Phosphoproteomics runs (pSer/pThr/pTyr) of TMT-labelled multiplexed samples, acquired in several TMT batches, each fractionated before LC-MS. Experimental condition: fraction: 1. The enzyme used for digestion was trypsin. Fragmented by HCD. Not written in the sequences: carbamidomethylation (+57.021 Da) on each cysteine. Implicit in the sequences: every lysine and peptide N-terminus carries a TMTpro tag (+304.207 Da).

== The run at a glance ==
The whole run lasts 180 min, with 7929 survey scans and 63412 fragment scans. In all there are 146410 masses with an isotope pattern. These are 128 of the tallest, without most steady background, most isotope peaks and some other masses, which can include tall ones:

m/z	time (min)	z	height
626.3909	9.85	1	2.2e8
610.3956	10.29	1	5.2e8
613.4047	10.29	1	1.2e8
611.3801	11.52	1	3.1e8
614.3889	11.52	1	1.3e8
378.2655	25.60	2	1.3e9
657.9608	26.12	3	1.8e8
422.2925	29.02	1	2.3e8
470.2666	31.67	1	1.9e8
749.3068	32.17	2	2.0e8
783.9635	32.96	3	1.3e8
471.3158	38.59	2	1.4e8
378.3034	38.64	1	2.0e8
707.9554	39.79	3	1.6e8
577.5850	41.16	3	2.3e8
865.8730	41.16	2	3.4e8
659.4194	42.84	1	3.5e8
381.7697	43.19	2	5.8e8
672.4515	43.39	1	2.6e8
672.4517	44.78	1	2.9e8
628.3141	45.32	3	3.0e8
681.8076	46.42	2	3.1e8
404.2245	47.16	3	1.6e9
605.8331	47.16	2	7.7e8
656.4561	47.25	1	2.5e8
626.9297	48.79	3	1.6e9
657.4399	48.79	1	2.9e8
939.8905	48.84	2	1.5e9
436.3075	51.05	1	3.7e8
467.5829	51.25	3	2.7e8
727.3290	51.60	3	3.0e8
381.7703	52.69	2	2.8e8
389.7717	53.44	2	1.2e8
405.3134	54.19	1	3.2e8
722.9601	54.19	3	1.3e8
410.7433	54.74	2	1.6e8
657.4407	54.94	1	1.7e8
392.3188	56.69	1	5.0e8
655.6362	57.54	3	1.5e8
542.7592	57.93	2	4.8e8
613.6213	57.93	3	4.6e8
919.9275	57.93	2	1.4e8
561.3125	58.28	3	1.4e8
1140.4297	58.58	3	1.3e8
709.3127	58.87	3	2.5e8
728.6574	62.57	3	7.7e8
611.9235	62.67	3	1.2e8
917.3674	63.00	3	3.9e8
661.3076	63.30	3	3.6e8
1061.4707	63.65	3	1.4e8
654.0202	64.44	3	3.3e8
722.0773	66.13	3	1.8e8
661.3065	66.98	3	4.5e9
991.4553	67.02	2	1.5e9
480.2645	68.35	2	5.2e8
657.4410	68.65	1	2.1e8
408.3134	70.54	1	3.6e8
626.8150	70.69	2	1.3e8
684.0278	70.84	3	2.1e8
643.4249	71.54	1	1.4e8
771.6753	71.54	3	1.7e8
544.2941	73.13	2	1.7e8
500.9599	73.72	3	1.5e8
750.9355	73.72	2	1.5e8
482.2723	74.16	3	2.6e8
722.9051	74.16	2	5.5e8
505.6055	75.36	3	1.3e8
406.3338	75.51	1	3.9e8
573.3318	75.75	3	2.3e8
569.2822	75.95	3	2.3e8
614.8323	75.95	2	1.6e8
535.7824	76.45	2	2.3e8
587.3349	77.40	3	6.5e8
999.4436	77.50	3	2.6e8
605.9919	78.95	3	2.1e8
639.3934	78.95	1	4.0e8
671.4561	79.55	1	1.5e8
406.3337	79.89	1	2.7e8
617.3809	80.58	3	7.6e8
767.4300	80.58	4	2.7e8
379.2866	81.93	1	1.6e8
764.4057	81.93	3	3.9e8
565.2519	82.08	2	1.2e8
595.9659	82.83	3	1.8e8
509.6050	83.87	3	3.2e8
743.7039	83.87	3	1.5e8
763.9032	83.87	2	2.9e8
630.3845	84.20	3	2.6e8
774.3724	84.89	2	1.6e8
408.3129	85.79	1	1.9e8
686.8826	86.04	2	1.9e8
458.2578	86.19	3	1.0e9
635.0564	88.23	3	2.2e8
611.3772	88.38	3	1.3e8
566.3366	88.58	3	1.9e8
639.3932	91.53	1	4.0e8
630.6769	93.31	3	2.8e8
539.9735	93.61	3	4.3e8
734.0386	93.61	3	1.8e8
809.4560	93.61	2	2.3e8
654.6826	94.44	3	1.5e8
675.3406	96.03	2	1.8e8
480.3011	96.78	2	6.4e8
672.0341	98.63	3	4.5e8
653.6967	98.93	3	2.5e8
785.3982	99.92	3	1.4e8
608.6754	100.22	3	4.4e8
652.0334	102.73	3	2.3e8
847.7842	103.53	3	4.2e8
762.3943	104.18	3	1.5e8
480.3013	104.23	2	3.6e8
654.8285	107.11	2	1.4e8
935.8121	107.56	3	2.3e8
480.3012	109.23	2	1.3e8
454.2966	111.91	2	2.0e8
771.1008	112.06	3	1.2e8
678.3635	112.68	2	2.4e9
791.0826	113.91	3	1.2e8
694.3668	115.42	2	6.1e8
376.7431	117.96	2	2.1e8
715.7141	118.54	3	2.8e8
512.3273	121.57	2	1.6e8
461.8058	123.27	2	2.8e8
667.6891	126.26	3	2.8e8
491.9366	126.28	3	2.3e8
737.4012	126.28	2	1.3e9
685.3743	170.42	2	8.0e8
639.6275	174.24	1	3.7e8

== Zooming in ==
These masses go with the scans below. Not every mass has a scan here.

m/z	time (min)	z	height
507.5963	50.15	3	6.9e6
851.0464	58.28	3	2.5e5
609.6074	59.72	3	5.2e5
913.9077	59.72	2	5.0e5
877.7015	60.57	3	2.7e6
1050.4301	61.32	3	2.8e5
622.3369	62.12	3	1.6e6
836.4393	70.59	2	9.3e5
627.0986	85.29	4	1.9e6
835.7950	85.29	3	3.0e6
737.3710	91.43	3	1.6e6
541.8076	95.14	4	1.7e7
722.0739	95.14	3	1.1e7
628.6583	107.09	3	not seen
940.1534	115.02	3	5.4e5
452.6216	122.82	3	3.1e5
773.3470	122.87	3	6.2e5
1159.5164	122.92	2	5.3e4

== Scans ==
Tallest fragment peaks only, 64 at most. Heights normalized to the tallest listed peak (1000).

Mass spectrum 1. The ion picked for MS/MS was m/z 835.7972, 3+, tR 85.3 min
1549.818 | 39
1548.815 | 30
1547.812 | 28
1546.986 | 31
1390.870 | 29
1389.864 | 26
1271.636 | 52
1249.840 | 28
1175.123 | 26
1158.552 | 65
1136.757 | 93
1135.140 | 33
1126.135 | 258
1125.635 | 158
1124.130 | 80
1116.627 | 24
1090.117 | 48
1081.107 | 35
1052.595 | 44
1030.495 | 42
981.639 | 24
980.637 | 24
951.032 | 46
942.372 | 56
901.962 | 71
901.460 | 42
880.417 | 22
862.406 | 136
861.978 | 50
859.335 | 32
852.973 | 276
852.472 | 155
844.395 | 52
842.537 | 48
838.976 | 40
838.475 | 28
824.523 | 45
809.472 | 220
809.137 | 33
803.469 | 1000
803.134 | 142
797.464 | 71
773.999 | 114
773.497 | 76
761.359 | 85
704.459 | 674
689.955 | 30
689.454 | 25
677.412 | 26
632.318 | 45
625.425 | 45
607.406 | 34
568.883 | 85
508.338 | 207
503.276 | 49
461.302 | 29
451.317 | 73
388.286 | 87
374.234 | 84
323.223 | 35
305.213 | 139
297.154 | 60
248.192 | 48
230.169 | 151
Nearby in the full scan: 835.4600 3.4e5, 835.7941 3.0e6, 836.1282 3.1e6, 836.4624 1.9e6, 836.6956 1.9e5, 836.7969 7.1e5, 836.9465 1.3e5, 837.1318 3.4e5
Best candidate: S[Phospho]EEETPAQIKPVGK
Confidence: very strong
Explained peaks:
| m/z | ion |
|---|---|
| 297.154 | PAQ internal |
| 305.213 | whole tag |
| 451.317 | y1 |
| 503.276 | b2-98 |
| 508.338 | y2 |
| 568.883 | y5^2 |
| 607.406 | y3 |
| 625.425 | y6^2 |
| 632.318 | b3-98 |
| 689.454 | y7^2 |
| 689.955 | y7^2 isotope |
| 704.459 | y4 |
| 761.359 | b4-98 |
| 773.497 | y9^2 |
| 773.999 | y9^2 isotope |
| 803.134 | parent-98^3 |
| 842.537 | PAQIK internal |
| 852.472 | b10-98^2 |
| 852.973 | b10-98^2 isotope |
| 859.335 | b4 |
| 862.406 | b5-98 |
| 901.460 | b10^2 |
| 901.962 | b10^2 isotope |
| 942.372 | b5-18 |
| 1030.495 | b7-98 |
| 1136.757 | y5 |
| 1158.552 | b8-98 |
| 1249.840 | y6 |
| 1271.636 | b9-98 |

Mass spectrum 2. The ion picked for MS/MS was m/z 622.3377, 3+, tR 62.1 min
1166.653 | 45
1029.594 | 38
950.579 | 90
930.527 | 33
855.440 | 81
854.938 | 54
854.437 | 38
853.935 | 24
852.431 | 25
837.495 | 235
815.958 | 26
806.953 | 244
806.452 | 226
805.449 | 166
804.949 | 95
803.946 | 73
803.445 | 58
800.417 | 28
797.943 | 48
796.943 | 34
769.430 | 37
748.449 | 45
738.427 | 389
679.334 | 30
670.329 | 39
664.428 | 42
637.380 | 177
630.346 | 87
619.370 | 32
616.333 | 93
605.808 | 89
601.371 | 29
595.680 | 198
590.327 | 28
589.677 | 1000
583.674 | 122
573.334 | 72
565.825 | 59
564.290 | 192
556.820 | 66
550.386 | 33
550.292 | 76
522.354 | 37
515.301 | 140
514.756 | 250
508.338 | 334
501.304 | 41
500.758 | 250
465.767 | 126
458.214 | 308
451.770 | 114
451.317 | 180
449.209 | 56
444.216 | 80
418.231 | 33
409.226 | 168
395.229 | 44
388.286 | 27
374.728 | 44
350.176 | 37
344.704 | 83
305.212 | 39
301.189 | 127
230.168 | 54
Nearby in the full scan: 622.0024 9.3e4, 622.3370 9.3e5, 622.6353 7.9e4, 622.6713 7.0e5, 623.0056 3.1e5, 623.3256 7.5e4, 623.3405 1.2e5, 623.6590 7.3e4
Best candidate: RAS[Phospho]SEIVTEGK
Confidence: very strong
Explained peaks:
| m/z | ion |
|---|---|
| 301.189 | b3-98^2 |
| 305.212 | whole tag |
| 344.704 | b4-98^2 |
| 350.176 | b3^2 |
| 409.226 | b5-98^2 |
| 449.209 | b5-18^2 |
| 451.317 | y1 |
| 458.214 | b5^2 |
| 465.767 | b6-98^2 |
| 508.338 | y2 |
| 514.756 | b6^2 |
| 515.301 | b7-98^2 |
| 564.290 | b7^2 |
| 565.825 | b8-98^2 |
| 589.677 | parent-98^3 |
| 601.371 | b3-98 |
| 605.808 | b8-18^2 |
| 616.333 | parent-18^3 |
| 619.370 | y3-18 |
| 630.346 | b9-98^2 |
| 637.380 | y3 |
| 670.329 | b9-18^2 |
| 679.334 | b9^2 |
| 738.427 | y4 |
| 837.495 | y5 |
| 930.527 | b6-98 |
| 950.579 | y6 |
| 1029.594 | b7-98 |
| 1166.653 | y8 |

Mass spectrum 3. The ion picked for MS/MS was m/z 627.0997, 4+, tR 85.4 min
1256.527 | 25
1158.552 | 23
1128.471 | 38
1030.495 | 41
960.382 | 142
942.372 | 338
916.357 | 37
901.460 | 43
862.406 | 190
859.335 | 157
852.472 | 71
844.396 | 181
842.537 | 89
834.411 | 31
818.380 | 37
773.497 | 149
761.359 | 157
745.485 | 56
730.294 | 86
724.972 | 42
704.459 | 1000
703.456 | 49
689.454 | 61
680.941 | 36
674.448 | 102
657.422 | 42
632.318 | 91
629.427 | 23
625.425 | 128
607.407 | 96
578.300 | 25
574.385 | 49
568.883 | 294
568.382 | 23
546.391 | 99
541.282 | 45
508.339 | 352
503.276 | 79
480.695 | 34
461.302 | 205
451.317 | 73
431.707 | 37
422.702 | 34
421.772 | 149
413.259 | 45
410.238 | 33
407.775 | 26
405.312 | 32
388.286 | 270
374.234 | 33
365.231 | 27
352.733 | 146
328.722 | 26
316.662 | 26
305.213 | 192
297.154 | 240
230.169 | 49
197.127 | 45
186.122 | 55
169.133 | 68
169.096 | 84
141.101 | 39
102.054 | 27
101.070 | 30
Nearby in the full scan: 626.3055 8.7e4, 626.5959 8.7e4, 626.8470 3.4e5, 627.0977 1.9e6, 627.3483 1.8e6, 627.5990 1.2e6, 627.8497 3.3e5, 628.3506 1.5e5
The same neutral mass as scan 1, at another charge and at about the same time. Recurring here: scan 1's y1, y2, y3, y4, y5^2, y6^2, y7^2 and y9^2.
Best candidate: S[Phospho]EEETPAQIKPVGK
Confidence: very strong
Explained peaks:
| m/z | ion |
|---|---|
| 101.070 | imm. Q |
| 102.054 | imm. E |
| 141.101 | PA-28 internal |
| 169.096 | PA internal |
| 169.133 | PV-28 internal |
| 197.127 | PV internal |
| 297.154 | PAQ internal |
| 305.213 | whole tag |
| 352.733 | y4^2 |
| 410.238 | PAQI internal |
| 451.317 | y1 |
| 503.276 | b2-98 |
| 508.339 | y2 |
| 546.391 | IK internal |
| 568.883 | y5^2 |
| 607.407 | y3 |
| 625.425 | y6^2 |
| 629.427 | KPV internal |
| 632.318 | b3-98 |
| 674.448 | QIK internal |
| 680.941 | y7-17^2 |
| 689.454 | y7^2 |
| 704.459 | y4 |
| 724.972 | y8^2 |
| 730.294 | b3 |
| 745.485 | AQIK internal |
| 761.359 | b4-98 |
| 773.497 | y9^2 |
| 842.537 | PAQIK internal |
| 852.472 | b10-98^2 |
| 859.335 | b4 |
| 862.406 | b5-98 |
| 901.460 | b10^2 |
| 942.372 | b5-18 |
| 960.382 | b5 |
| 1030.495 | b7-98 |
| 1128.471 | b7 |
| 1158.552 | b8-98 |
| 1256.527 | b8 |

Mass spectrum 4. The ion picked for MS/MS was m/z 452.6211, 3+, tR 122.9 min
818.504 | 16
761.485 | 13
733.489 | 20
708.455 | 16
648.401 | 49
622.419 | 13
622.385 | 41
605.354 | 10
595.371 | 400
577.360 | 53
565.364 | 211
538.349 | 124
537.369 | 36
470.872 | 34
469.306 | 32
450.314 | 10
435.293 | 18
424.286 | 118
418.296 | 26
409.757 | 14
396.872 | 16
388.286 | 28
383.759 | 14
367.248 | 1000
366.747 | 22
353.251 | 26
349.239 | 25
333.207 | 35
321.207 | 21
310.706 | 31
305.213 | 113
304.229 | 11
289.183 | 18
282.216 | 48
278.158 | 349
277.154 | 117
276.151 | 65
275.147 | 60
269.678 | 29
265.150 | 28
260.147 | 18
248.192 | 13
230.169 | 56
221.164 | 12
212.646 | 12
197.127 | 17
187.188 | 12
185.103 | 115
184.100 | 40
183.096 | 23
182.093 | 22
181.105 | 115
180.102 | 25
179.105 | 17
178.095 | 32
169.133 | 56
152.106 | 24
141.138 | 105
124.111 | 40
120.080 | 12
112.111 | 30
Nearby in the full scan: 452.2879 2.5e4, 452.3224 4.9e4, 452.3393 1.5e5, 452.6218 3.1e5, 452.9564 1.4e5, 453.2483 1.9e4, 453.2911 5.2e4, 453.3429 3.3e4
Best candidate: FLT[Dehydrated]LGSK
Confidence: strong
Explained peaks:
| m/z | ion |
|---|---|
| 120.080 | imm. F |
| 269.678 | y2^2 |
| 289.183 | y3-18^2 |
| 305.213 | whole tag |
| 424.286 | a1 |
| 537.369 | a2 |
| 538.349 | y2 |
| 565.364 | b2 |
| 577.360 | y3-18 |
| 595.371 | y3 |
| 648.401 | b3 |
| 708.455 | y4 |
| 733.489 | a4 |
| 761.485 | b4 |
| 818.504 | b5 |

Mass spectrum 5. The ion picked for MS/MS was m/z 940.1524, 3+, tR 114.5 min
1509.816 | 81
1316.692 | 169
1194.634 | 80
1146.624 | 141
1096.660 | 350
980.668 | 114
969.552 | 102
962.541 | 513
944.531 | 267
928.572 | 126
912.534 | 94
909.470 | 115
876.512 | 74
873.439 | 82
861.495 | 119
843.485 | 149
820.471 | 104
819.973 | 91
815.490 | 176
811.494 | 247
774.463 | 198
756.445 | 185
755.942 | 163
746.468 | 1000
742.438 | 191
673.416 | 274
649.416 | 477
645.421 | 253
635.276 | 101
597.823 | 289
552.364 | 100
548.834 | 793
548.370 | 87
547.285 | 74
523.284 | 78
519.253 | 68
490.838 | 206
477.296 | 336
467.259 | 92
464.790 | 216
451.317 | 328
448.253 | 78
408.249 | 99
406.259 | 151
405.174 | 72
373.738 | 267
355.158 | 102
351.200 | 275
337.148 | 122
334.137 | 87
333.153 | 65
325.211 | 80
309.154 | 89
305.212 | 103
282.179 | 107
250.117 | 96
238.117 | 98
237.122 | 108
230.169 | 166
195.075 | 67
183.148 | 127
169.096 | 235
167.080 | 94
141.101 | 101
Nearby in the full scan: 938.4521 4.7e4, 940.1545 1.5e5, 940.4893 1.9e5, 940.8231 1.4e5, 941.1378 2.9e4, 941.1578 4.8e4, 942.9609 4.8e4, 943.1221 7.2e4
Best candidate: TAPVTSTPSST[Phospho]PIPALS[Phospho]PPTK
Confidence: moderate
Other contenders: TAPVTSTPSS[Phospho]TPIPALS[Phospho]PPTK, very weak
The peaks do not settle the modification site.
Explained peaks (first sequence):
| m/z | ion |
|---|---|
| 141.101 | AP-28 internal |
| 169.096 | AP internal |
| 282.179 | IPA internal |
| 305.212 | whole tag |
| 325.211 | y3^2 |
| 373.738 | y4^2 |
| 406.259 | b1 |
| 408.249 | y5-98^2 |
| 451.317 | y1 |
| 464.790 | y6-98^2 |
| 477.296 | b2 |
| 548.834 | y8-98^2 |
| 552.364 | y2 |
| 597.823 | y8^2 |
| 645.421 | a4 |
| 649.416 | y3 |
| 673.416 | b4 |
| 746.468 | y4 |
| 756.445 | b5-18 |
| 774.463 | b5 |
| 815.490 | y5-98 |
| 843.485 | b6-18 |
| 861.495 | b6 |
| 928.572 | y6-98 |
| 944.531 | b7-18 |
| 962.541 | b7 |
| 1096.660 | y8-98 |
| 1146.624 | b9 |
| 1194.634 | y8 |
| 1316.692 | b11-98 |

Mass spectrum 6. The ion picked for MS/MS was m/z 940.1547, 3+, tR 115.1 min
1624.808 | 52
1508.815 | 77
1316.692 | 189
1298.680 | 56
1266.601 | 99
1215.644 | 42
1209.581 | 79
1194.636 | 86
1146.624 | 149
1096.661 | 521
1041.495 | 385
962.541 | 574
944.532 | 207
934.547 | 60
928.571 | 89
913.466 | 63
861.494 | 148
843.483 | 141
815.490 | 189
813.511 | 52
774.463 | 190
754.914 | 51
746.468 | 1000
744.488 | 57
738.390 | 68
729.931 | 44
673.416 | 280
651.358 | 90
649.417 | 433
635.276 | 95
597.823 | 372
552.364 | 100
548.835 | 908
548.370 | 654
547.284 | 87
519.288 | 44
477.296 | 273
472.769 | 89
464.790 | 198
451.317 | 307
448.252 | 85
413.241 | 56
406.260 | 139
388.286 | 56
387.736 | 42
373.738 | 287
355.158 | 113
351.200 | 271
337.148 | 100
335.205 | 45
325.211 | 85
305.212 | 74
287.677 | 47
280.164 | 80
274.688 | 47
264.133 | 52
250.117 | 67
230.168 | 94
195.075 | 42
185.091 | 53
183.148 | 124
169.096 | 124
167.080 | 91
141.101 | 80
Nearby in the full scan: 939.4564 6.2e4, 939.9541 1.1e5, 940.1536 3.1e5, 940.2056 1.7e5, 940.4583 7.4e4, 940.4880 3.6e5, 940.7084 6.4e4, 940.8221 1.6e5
Best candidate: TAPVTSTPSST[Phospho]PIPALS[Phospho]PPTK
Confidence: weak
Other contenders: TAPVTSTPSS[Phospho]TPIPALS[Phospho]PPTK, weak
The peaks do not settle the modification site.
Explained peaks (first sequence):
| m/z | ion |
|---|---|
| 141.101 | AP-28 internal |
| 167.080 | PS-18 internal |
| 169.096 | AP internal |
| 185.091 | PS internal |
| 305.212 | whole tag |
| 325.211 | y3^2 |
| 373.738 | y4^2 |
| 406.260 | b1 |
| 451.317 | y1 |
| 464.790 | y6-98^2 |
| 477.296 | b2 |
| 548.835 | y8-98^2 |
| 552.364 | y2 |
| 597.823 | y8^2 |
| 649.417 | y3 |
| 673.416 | b4 |
| 746.468 | y4 |
| 774.463 | b5 |
| 815.490 | y5-98 |
| 843.483 | b6-18 |
| 861.494 | b6 |
| 913.466 | y5 |
| 928.571 | y6-98 |
| 934.547 | a7 |
| 944.532 | b7-18 |
| 962.541 | b7 |
| 1096.661 | y8-98 |
| 1146.624 | b9 |
| 1194.636 | y8 |
| 1215.644 | b10-18 |
| 1316.692 | b11-98 |
| 1624.808 | b13 |

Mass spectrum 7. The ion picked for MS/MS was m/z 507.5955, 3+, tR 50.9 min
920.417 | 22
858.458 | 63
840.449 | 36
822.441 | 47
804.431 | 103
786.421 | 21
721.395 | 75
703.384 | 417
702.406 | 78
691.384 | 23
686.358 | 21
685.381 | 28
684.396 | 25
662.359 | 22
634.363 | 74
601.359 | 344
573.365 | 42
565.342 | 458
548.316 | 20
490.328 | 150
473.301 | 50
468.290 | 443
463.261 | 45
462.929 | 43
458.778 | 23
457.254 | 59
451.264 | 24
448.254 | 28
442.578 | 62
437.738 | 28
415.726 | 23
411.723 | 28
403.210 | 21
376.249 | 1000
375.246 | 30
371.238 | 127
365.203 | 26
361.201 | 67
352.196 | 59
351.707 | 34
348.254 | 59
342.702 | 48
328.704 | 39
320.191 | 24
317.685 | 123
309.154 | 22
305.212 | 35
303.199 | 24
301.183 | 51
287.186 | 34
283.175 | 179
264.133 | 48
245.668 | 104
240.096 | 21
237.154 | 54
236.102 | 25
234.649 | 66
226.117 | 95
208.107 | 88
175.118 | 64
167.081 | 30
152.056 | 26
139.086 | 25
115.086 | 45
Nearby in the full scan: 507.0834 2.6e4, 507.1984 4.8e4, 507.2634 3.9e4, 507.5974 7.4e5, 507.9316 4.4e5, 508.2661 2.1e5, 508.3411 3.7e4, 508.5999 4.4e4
Best candidate: APQTSS[Phospho]PPPVR
Confidence: very strong
Explained peaks:
| m/z | ion |
|---|---|
| 175.118 | y1 |
| 226.117 | PQ internal |
| 234.649 | y4^2 |
| 283.175 | y5^2 |
| 305.212 | whole tag |
| 317.685 | y6-98^2 |
| 348.254 | a1 |
| 361.201 | y7-98^2 |
| 371.238 | y3 |
| 376.249 | b1 |
| 411.723 | y8-98^2 |
| 451.264 | y4-17 |
| 468.290 | y4 |
| 473.301 | b2 |
| 548.316 | y5-17 |
| 565.342 | y5 |
| 573.365 | a3 |
| 601.359 | b3 |
| 634.363 | y6-98 |
| 684.396 | b4-18 |
| 685.381 | b4-17 |
| 702.406 | b4 |
| 721.395 | y7-98 |
| 822.441 | y8-98 |
| 858.458 | b6-98 |
| 920.417 | y8 |

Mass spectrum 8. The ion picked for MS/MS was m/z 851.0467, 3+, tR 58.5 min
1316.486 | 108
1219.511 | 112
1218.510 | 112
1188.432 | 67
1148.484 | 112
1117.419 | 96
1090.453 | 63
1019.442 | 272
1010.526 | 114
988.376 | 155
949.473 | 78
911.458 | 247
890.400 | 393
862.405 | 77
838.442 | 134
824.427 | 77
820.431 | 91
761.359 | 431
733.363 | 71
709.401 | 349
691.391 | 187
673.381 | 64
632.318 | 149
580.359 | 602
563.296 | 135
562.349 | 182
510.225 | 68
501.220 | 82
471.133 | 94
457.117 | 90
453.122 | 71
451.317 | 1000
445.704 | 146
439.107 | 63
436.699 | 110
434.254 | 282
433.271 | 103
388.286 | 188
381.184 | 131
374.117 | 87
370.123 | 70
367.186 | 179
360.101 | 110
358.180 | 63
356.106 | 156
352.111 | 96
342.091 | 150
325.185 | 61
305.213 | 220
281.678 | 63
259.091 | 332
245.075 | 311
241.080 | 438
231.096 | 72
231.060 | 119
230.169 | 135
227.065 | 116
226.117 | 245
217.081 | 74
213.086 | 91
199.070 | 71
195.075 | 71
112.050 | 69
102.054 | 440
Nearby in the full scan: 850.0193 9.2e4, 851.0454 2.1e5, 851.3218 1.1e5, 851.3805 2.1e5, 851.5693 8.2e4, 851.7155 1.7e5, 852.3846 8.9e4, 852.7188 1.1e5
Best candidate: QNS[Phospho]DDEDQPQVSDEEK
Confidence: strong
Explained peaks:
| m/z | ion |
|---|---|
| 102.054 | imm. E |
| 281.678 | y2-18^2 |
| 305.213 | whole tag |
| 325.185 | PQV internal |
| 342.091 | DDE-18 internal |
| 356.106 | DEE-18 internal |
| 360.101 | DDE internal |
| 374.117 | DEE internal |
| 433.271 | b1 |
| 451.317 | y1 |
| 562.349 | y2-18 |
| 580.359 | y2 |
| 691.391 | y3-18 |
| 709.401 | y3 |
| 824.427 | y4 |
| 911.458 | y5 |
| 1010.526 | y6 |
| 1090.453 | b7-98 |
| 1188.432 | b7 |
| 1218.510 | b8-98 |
| 1219.511 | b8-98 isotope |
| 1316.486 | b8 |

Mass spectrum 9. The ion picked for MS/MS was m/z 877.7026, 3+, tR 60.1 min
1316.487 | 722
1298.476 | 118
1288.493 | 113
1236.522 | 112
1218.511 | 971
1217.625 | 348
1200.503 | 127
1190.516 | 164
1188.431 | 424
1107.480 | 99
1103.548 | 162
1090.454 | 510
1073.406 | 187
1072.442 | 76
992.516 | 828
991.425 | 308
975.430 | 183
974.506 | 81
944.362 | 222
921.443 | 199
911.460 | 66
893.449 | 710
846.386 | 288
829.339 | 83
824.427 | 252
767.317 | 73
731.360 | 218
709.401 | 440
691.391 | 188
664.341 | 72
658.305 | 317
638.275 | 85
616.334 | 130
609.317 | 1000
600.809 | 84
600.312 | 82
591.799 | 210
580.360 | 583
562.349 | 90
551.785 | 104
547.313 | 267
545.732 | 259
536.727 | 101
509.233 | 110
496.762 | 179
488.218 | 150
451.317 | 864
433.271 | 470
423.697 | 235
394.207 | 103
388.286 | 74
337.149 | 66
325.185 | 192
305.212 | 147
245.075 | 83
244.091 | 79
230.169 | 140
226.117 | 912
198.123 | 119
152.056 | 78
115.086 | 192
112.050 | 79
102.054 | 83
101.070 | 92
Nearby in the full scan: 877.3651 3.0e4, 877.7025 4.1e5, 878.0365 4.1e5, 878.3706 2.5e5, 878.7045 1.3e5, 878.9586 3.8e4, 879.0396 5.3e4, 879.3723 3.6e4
Against scan 8, the neutral mass is about 79.97 Da heavier. Recurring here: that scan's b1, b7, b8, y1, y2, y3 and y4. Shifted by that mass: scan 8's y5 to 991.425.
Best candidate: QNS[Phospho]DDEDQPQVS[Phospho]DEEK
Confidence: very strong
Explained peaks:
| m/z | ion |
|---|---|
| 101.070 | imm. Q |
| 102.054 | imm. E |
| 198.123 | QP-28 internal |
| 226.117 | QP internal |
| 244.091 | DQ internal |
| 245.075 | DE internal |
| 305.212 | whole tag |
| 325.185 | PQV internal |
| 433.271 | b1 |
| 451.317 | y1 |
| 496.762 | y6-98^2 |
| 547.313 | b2 |
| 562.349 | y2-18 |
| 580.360 | y2 |
| 609.317 | y8-98^2 |
| 616.334 | b3-98 |
| 658.305 | y8^2 |
| 691.391 | y3-18 |
| 709.401 | y3 |
| 731.360 | b4-98 |
| 824.427 | y4 |
| 829.339 | b4 |
| 846.386 | b5-98 |
| 893.449 | y5-98 |
| 944.362 | b5 |
| 975.430 | b6-98 |
| 991.425 | y5 |
| 992.516 | y6-98 |
| 1073.406 | b6 |
| 1090.454 | b7-98 |
| 1188.431 | b7 |
| 1217.625 | y8-98 |
| 1218.511 | b8-98 |
| 1288.493 | a8 |
| 1298.476 | b8-18 |
| 1316.487 | b8 |

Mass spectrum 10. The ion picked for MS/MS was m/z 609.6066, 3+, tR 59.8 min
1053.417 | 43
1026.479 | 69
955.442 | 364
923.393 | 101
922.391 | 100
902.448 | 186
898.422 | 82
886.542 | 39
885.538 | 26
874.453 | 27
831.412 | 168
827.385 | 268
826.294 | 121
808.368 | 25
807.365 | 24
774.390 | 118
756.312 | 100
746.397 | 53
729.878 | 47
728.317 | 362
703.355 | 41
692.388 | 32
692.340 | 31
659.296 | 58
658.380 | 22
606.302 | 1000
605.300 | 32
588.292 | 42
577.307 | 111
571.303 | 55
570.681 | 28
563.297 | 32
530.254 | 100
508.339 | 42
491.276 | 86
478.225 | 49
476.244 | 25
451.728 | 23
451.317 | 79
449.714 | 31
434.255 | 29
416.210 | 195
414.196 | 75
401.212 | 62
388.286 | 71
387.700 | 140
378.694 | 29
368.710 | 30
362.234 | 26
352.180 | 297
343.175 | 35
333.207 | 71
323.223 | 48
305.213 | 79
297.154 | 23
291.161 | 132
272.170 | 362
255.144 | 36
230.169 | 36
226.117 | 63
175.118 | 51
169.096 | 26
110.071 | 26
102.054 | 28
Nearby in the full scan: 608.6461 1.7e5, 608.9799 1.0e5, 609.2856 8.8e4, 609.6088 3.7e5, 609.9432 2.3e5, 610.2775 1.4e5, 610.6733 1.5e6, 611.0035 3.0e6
Best candidate: GEDPAGAVS[Phospho]EEEPR
Confidence: very strong
Explained peaks:
| m/z | ion |
|---|---|
| 102.054 | imm. E |
| 169.096 | PA internal |
| 175.118 | y1 |
| 226.117 | PAG internal |
| 255.144 | y2-17 |
| 272.170 | y2 |
| 297.154 | PAGA internal |
| 305.213 | whole tag |
| 362.234 | b1 |
| 401.212 | y3 |
| 414.196 | y7-98^2 |
| 449.714 | y8-98^2 |
| 478.225 | y9-98^2 |
| 491.276 | b2 |
| 530.254 | y4 |
| 588.292 | b3-18 |
| 606.302 | b3 |
| 659.296 | y5 |
| 703.355 | b4 |
| 728.317 | y6-98 |
| 746.397 | a5 |
| 774.390 | b5 |
| 826.294 | y6 |
| 827.385 | y7-98 |
| 831.412 | b6 |
| 874.453 | a7 |
| 898.422 | y8-98 |
| 902.448 | b7 |
| 955.442 | y9-98 |
| 1026.479 | y10-98 |
| 1053.417 | y9 |

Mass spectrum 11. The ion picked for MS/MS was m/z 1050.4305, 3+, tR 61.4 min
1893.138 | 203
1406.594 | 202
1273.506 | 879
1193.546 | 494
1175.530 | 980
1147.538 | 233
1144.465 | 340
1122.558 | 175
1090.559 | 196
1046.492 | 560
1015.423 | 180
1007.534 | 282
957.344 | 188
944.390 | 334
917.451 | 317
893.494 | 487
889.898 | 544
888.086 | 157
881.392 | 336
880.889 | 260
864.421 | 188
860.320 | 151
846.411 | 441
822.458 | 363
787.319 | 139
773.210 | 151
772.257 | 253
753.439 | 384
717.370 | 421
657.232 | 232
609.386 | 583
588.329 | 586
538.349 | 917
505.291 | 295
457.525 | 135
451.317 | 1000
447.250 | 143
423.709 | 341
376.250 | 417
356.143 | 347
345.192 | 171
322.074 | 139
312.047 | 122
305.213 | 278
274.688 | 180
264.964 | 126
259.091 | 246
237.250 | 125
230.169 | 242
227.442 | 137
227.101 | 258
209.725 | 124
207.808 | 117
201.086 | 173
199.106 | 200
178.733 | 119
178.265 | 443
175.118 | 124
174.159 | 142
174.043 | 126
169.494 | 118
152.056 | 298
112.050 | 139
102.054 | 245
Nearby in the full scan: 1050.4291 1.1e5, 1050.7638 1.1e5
Best candidate: AET[Phospho]EEAEEPEEDGEDNAS[Phospho]GSASK
Confidence: strong
Explained peaks:
| m/z | ion |
|---|---|
| 102.054 | imm. E |
| 199.106 | EP-28 internal |
| 201.086 | EA internal |
| 227.101 | EP internal |
| 259.091 | EE internal |
| 305.213 | whole tag |
| 356.143 | EEP internal |
| 376.250 | b1 |
| 447.250 | y7-98^2 |
| 451.317 | y1 |
| 505.291 | b2 |
| 538.349 | y2 |
| 588.329 | b3-98 |
| 609.386 | y3 |
| 657.232 | PEEDGE internal |
| 717.370 | b4-98 |
| 753.439 | y5 |
| 822.458 | y6-98 |
| 846.411 | b5-98 |
| 889.898 | y15-98^2 |
| 893.494 | y7-98 |
| 917.451 | b6-98 |
| 944.390 | b5 |
| 1007.534 | y8-98 |
| 1015.423 | b6 |
| 1046.492 | b7-98 |
| 1122.558 | y9-98 |
| 1144.465 | b7 |
| 1175.530 | b8-98 |
| 1273.506 | b8 |
| 1406.594 | y11 |

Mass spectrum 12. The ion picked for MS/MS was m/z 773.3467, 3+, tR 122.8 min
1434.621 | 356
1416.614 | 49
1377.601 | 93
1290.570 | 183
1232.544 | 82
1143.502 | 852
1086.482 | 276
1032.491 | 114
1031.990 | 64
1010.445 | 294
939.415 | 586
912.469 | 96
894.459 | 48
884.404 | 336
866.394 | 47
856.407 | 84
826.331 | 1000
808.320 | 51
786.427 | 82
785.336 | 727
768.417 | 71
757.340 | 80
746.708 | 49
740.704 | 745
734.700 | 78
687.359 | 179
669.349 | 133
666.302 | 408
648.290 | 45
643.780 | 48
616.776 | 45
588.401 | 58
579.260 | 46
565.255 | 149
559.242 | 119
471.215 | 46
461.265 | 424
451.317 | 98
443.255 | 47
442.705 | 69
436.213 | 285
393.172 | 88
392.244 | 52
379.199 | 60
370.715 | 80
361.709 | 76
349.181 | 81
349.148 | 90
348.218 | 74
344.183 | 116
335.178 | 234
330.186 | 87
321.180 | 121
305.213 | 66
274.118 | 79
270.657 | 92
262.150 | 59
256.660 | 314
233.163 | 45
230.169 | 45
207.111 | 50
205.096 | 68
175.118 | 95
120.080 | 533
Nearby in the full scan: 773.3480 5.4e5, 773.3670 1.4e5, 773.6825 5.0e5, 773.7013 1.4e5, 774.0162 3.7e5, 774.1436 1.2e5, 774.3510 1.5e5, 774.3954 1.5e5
Best candidate: SS[Phospho]PEVGSFGFLCTESSSR
Confidence: very strong
Explained peaks:
| m/z | ion |
|---|---|
| 120.080 | imm. F |
| 175.118 | y1 |
| 205.096 | FG internal |
| 262.150 | y2 |
| 274.118 | LC internal |
| 305.213 | whole tag |
| 349.148 | GSFG internal |
| 349.181 | y3 |
| 392.244 | b1 |
| 436.213 | y4 |
| 461.265 | b2-98 |
| 559.242 | b2 |
| 565.255 | y5 |
| 648.290 | y6-18 |
| 666.302 | y6 |
| 687.359 | b4-98 |
| 757.340 | a4 |
| 785.336 | b4 |
| 786.427 | b5-98 |
| 808.320 | y7-18 |
| 826.331 | y7 |
| 856.407 | a5 |
| 866.394 | b5-18 |
| 884.404 | b5 |
| 939.415 | y8 |
| 1010.445 | b7-18 |
| 1086.482 | y9 |
| 1143.502 | y10 |
| 1232.544 | b9 |
| 1290.570 | y11 |
| 1377.601 | y12 |
| 1416.614 | y13-18 |
| 1434.621 | y13 |

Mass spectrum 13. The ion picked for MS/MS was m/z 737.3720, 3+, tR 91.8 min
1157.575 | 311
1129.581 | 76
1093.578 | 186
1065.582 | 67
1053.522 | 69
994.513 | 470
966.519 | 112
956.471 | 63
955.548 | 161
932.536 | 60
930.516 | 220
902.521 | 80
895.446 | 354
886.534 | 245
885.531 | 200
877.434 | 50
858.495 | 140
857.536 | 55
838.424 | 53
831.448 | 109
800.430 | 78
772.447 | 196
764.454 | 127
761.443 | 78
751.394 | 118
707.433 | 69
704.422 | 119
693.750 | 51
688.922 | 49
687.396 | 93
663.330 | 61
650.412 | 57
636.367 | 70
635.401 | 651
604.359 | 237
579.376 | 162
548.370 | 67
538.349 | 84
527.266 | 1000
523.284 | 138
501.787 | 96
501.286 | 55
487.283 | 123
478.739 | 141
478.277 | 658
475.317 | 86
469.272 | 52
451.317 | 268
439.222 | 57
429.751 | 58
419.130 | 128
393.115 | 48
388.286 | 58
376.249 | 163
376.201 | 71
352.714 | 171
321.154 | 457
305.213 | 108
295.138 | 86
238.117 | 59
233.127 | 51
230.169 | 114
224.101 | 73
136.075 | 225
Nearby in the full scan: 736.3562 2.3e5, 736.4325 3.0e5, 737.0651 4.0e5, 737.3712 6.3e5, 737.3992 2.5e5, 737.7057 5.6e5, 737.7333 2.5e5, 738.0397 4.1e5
Best candidate: AM[Oxidation]LDSGVYPPGS[Phospho]PSK
Confidence: very strong
Explained peaks:
| m/z | ion |
|---|---|
| 136.075 | imm. Y |
| 305.213 | whole tag |
| 352.714 | y4-98^2 |
| 376.249 | b1 |
| 419.130 | PPGS[Phospho] internal |
| 429.751 | y6-98^2 |
| 451.317 | y1 |
| 478.277 | y7-98^2 |
| 478.739 | y6^2 |
| 523.284 | b2 |
| 527.266 | y7^2 |
| 538.349 | y2 |
| 635.401 | y3 |
| 636.367 | b3 |
| 687.396 | b4-64 |
| 704.422 | y4-98 |
| 751.394 | b4 |
| 761.443 | y5-98 |
| 831.448 | b6-64 |
| 838.424 | b5 |
| 858.495 | y6-98 |
| 877.434 | b6-18 |
| 895.446 | b6 |
| 930.516 | b7-64 |
| 955.548 | y7-98 |
| 956.471 | y6 |
| 966.519 | a7 |
| 994.513 | b7 |
| 1053.522 | y7 |
| 1093.578 | b8-64 |
| 1129.581 | a8 |
| 1157.575 | b8 |

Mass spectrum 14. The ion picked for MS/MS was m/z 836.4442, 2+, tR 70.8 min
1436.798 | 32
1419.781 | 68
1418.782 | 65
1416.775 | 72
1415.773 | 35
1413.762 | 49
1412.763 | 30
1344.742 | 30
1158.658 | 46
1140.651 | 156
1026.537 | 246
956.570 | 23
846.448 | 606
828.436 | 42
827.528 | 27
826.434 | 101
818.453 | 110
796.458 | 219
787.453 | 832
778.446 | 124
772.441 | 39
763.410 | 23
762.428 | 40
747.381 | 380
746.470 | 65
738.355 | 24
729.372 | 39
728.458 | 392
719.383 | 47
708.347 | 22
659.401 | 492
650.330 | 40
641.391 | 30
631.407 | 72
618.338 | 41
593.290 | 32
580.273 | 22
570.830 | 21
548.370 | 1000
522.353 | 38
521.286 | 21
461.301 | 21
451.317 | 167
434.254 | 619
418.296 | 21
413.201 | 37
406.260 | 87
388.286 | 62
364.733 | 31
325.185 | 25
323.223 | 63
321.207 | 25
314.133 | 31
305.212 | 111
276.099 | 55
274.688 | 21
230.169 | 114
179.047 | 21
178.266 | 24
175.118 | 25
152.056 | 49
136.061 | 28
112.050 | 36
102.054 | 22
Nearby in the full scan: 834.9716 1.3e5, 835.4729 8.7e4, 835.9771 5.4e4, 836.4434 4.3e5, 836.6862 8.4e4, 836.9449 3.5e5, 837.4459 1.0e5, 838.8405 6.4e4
Best candidate: EPSEVPT[Phospho]PK
Confidence: very strong
Explained peaks:
| m/z | ion |
|---|---|
| 102.054 | imm. E |
| 305.212 | whole tag |
| 314.133 | PSE internal |
| 364.733 | y4-98^2 |
| 406.260 | a1 |
| 413.201 | PSEV internal |
| 434.254 | b1 |
| 451.317 | y1 |
| 548.370 | y2 |
| 570.830 | y8-98^2 |
| 618.338 | b3 |
| 631.407 | y3-98 |
| 719.383 | a4 |
| 728.458 | y4-98 |
| 729.372 | b4-18 |
| 747.381 | b4 |
| 787.453 | parent-98^2 |
| 818.453 | a5 |
| 826.434 | y4 |
| 827.528 | y5-98 |
| 828.436 | b5-18 |
| 846.448 | b5 |
| 956.570 | y6-98 |
| 1026.537 | b7-98 |
| 1140.651 | y8-98 |

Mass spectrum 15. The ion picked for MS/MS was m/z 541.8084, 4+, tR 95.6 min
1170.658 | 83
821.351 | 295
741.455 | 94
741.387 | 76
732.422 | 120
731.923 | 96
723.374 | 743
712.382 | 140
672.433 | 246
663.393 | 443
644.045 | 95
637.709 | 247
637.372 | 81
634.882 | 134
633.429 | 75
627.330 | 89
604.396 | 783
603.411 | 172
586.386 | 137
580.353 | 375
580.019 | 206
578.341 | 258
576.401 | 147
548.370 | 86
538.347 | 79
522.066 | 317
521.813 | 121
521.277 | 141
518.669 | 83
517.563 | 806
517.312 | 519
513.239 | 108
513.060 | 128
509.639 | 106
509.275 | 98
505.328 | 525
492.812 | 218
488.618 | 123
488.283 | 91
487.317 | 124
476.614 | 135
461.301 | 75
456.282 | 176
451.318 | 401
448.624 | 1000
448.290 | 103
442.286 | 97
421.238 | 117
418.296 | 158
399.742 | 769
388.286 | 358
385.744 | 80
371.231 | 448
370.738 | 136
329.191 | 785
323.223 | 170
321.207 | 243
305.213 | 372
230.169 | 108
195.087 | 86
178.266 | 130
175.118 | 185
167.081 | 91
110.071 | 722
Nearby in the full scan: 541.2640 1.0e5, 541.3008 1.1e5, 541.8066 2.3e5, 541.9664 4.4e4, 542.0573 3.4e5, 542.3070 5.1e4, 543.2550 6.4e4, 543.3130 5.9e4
Best candidate: LSVHGLKPLDS[Phospho]PGR
Confidence: strong
Explained peaks:
| m/z | ion |
|---|---|
| 110.071 | imm. H |
| 175.118 | y1 |
| 195.087 | HG internal |
| 305.213 | whole tag |
| 329.191 | y3 |
| 371.231 | b4^2 |
| 399.742 | b5^2 |
| 418.296 | b1 |
| 448.624 | b7^3 |
| 456.282 | b6^2 |
| 487.317 | b2-18 |
| 505.328 | b2 |
| 513.239 | y5-98 |
| 517.312 | parent-98^4 |
| 517.563 | parent-98^4 isotope |
| 518.669 | b9^3 |
| 576.401 | a3 |
| 578.341 | y8-98^2 |
| 586.386 | b3-18 |
| 603.411 | GLK internal |
| 604.396 | b3 |
| 627.330 | y8^2 |
| 634.882 | y9-98^2 |
| 663.393 | y10-98^2 |
| 672.433 | b7^2 |
| 712.382 | y10^2 |
| 723.374 | y7-98 |
| 731.923 | y11-98^2 |
| 732.422 | y11-98^2 isotope |
| 741.455 | b4 |
| 821.351 | y7 |

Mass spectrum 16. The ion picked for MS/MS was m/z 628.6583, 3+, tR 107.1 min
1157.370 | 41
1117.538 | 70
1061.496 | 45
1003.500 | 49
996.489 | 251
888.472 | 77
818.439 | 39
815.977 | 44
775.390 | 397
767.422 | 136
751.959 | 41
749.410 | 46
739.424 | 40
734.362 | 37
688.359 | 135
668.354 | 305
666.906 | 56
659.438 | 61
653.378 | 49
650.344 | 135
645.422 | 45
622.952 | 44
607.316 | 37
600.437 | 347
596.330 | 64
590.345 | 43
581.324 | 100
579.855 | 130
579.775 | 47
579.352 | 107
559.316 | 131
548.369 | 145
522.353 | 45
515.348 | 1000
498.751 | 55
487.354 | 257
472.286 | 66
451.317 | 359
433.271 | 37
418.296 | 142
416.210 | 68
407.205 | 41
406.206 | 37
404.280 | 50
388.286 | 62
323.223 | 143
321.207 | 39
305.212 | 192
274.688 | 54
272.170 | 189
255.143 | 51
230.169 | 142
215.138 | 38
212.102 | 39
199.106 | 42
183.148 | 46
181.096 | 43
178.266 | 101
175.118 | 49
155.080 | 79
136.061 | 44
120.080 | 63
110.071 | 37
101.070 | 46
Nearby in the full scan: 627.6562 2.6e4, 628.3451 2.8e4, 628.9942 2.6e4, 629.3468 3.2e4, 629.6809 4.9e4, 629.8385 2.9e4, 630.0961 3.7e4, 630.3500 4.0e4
Best candidate: EFSVNDLSESSIPR
Confidence: very strong
Explained peaks:
| m/z | ion |
|---|---|
| 120.080 | imm. F |
| 175.118 | y1 |
| 255.143 | y2-17 |
| 272.170 | y2 |
| 305.212 | whole tag |
| 406.206 | y11^3 |
| 472.286 | y4 |
| 559.316 | y5 |
| 581.324 | b2 |
| 650.344 | b3-18 |
| 668.354 | b3 |
| 688.359 | y6 |
| 739.424 | a4 |
| 749.410 | b4-18 |
| 767.422 | b4 |
| 775.390 | y7 |
| 888.472 | y8 |
| 996.489 | b6 |
| 1003.500 | y9 |
| 1117.538 | y10 |

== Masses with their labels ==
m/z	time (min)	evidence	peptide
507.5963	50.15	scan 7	APQTSS[Phospho]PPPVR
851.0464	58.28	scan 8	QNS[Phospho]DDEDQPQVSDEEK
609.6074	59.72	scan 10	GEDPAGAVS[Phospho]EEEPR
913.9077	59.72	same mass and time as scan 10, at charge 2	GEDPAGAVS[Phospho]EEEPR
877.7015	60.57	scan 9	QNS[Phospho]DDEDQPQVS[Phospho]DEEK
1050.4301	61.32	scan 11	AET[Phospho]EEAEEPEEDGEDNAS[Phospho]GSASK
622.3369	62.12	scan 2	RAS[Phospho]SEIVTEGK
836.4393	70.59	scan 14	EPSEVPT[Phospho]PK
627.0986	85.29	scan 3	S[Phospho]EEETPAQIKPVGK
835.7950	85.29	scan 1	S[Phospho]EEETPAQIKPVGK
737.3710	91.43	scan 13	AM[Oxidation]LDSGVYPPGS[Phospho]PSK
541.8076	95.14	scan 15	LSVHGLKPLDS[Phospho]PGR
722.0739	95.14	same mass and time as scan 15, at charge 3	LSVHGLKPLDS[Phospho]PGR
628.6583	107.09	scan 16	EFSVNDLSESSIPR
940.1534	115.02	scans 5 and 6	TAPVTSTPSST[Phospho]PIPALS[Phospho]PPTK (site uncertain)
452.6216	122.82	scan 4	FLT[Dehydrated]LGSK
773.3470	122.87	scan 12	SS[Phospho]PEVGSFGFLCTESSSR
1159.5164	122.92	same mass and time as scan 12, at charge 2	SS[Phospho]PEVGSFGFLCTESSSR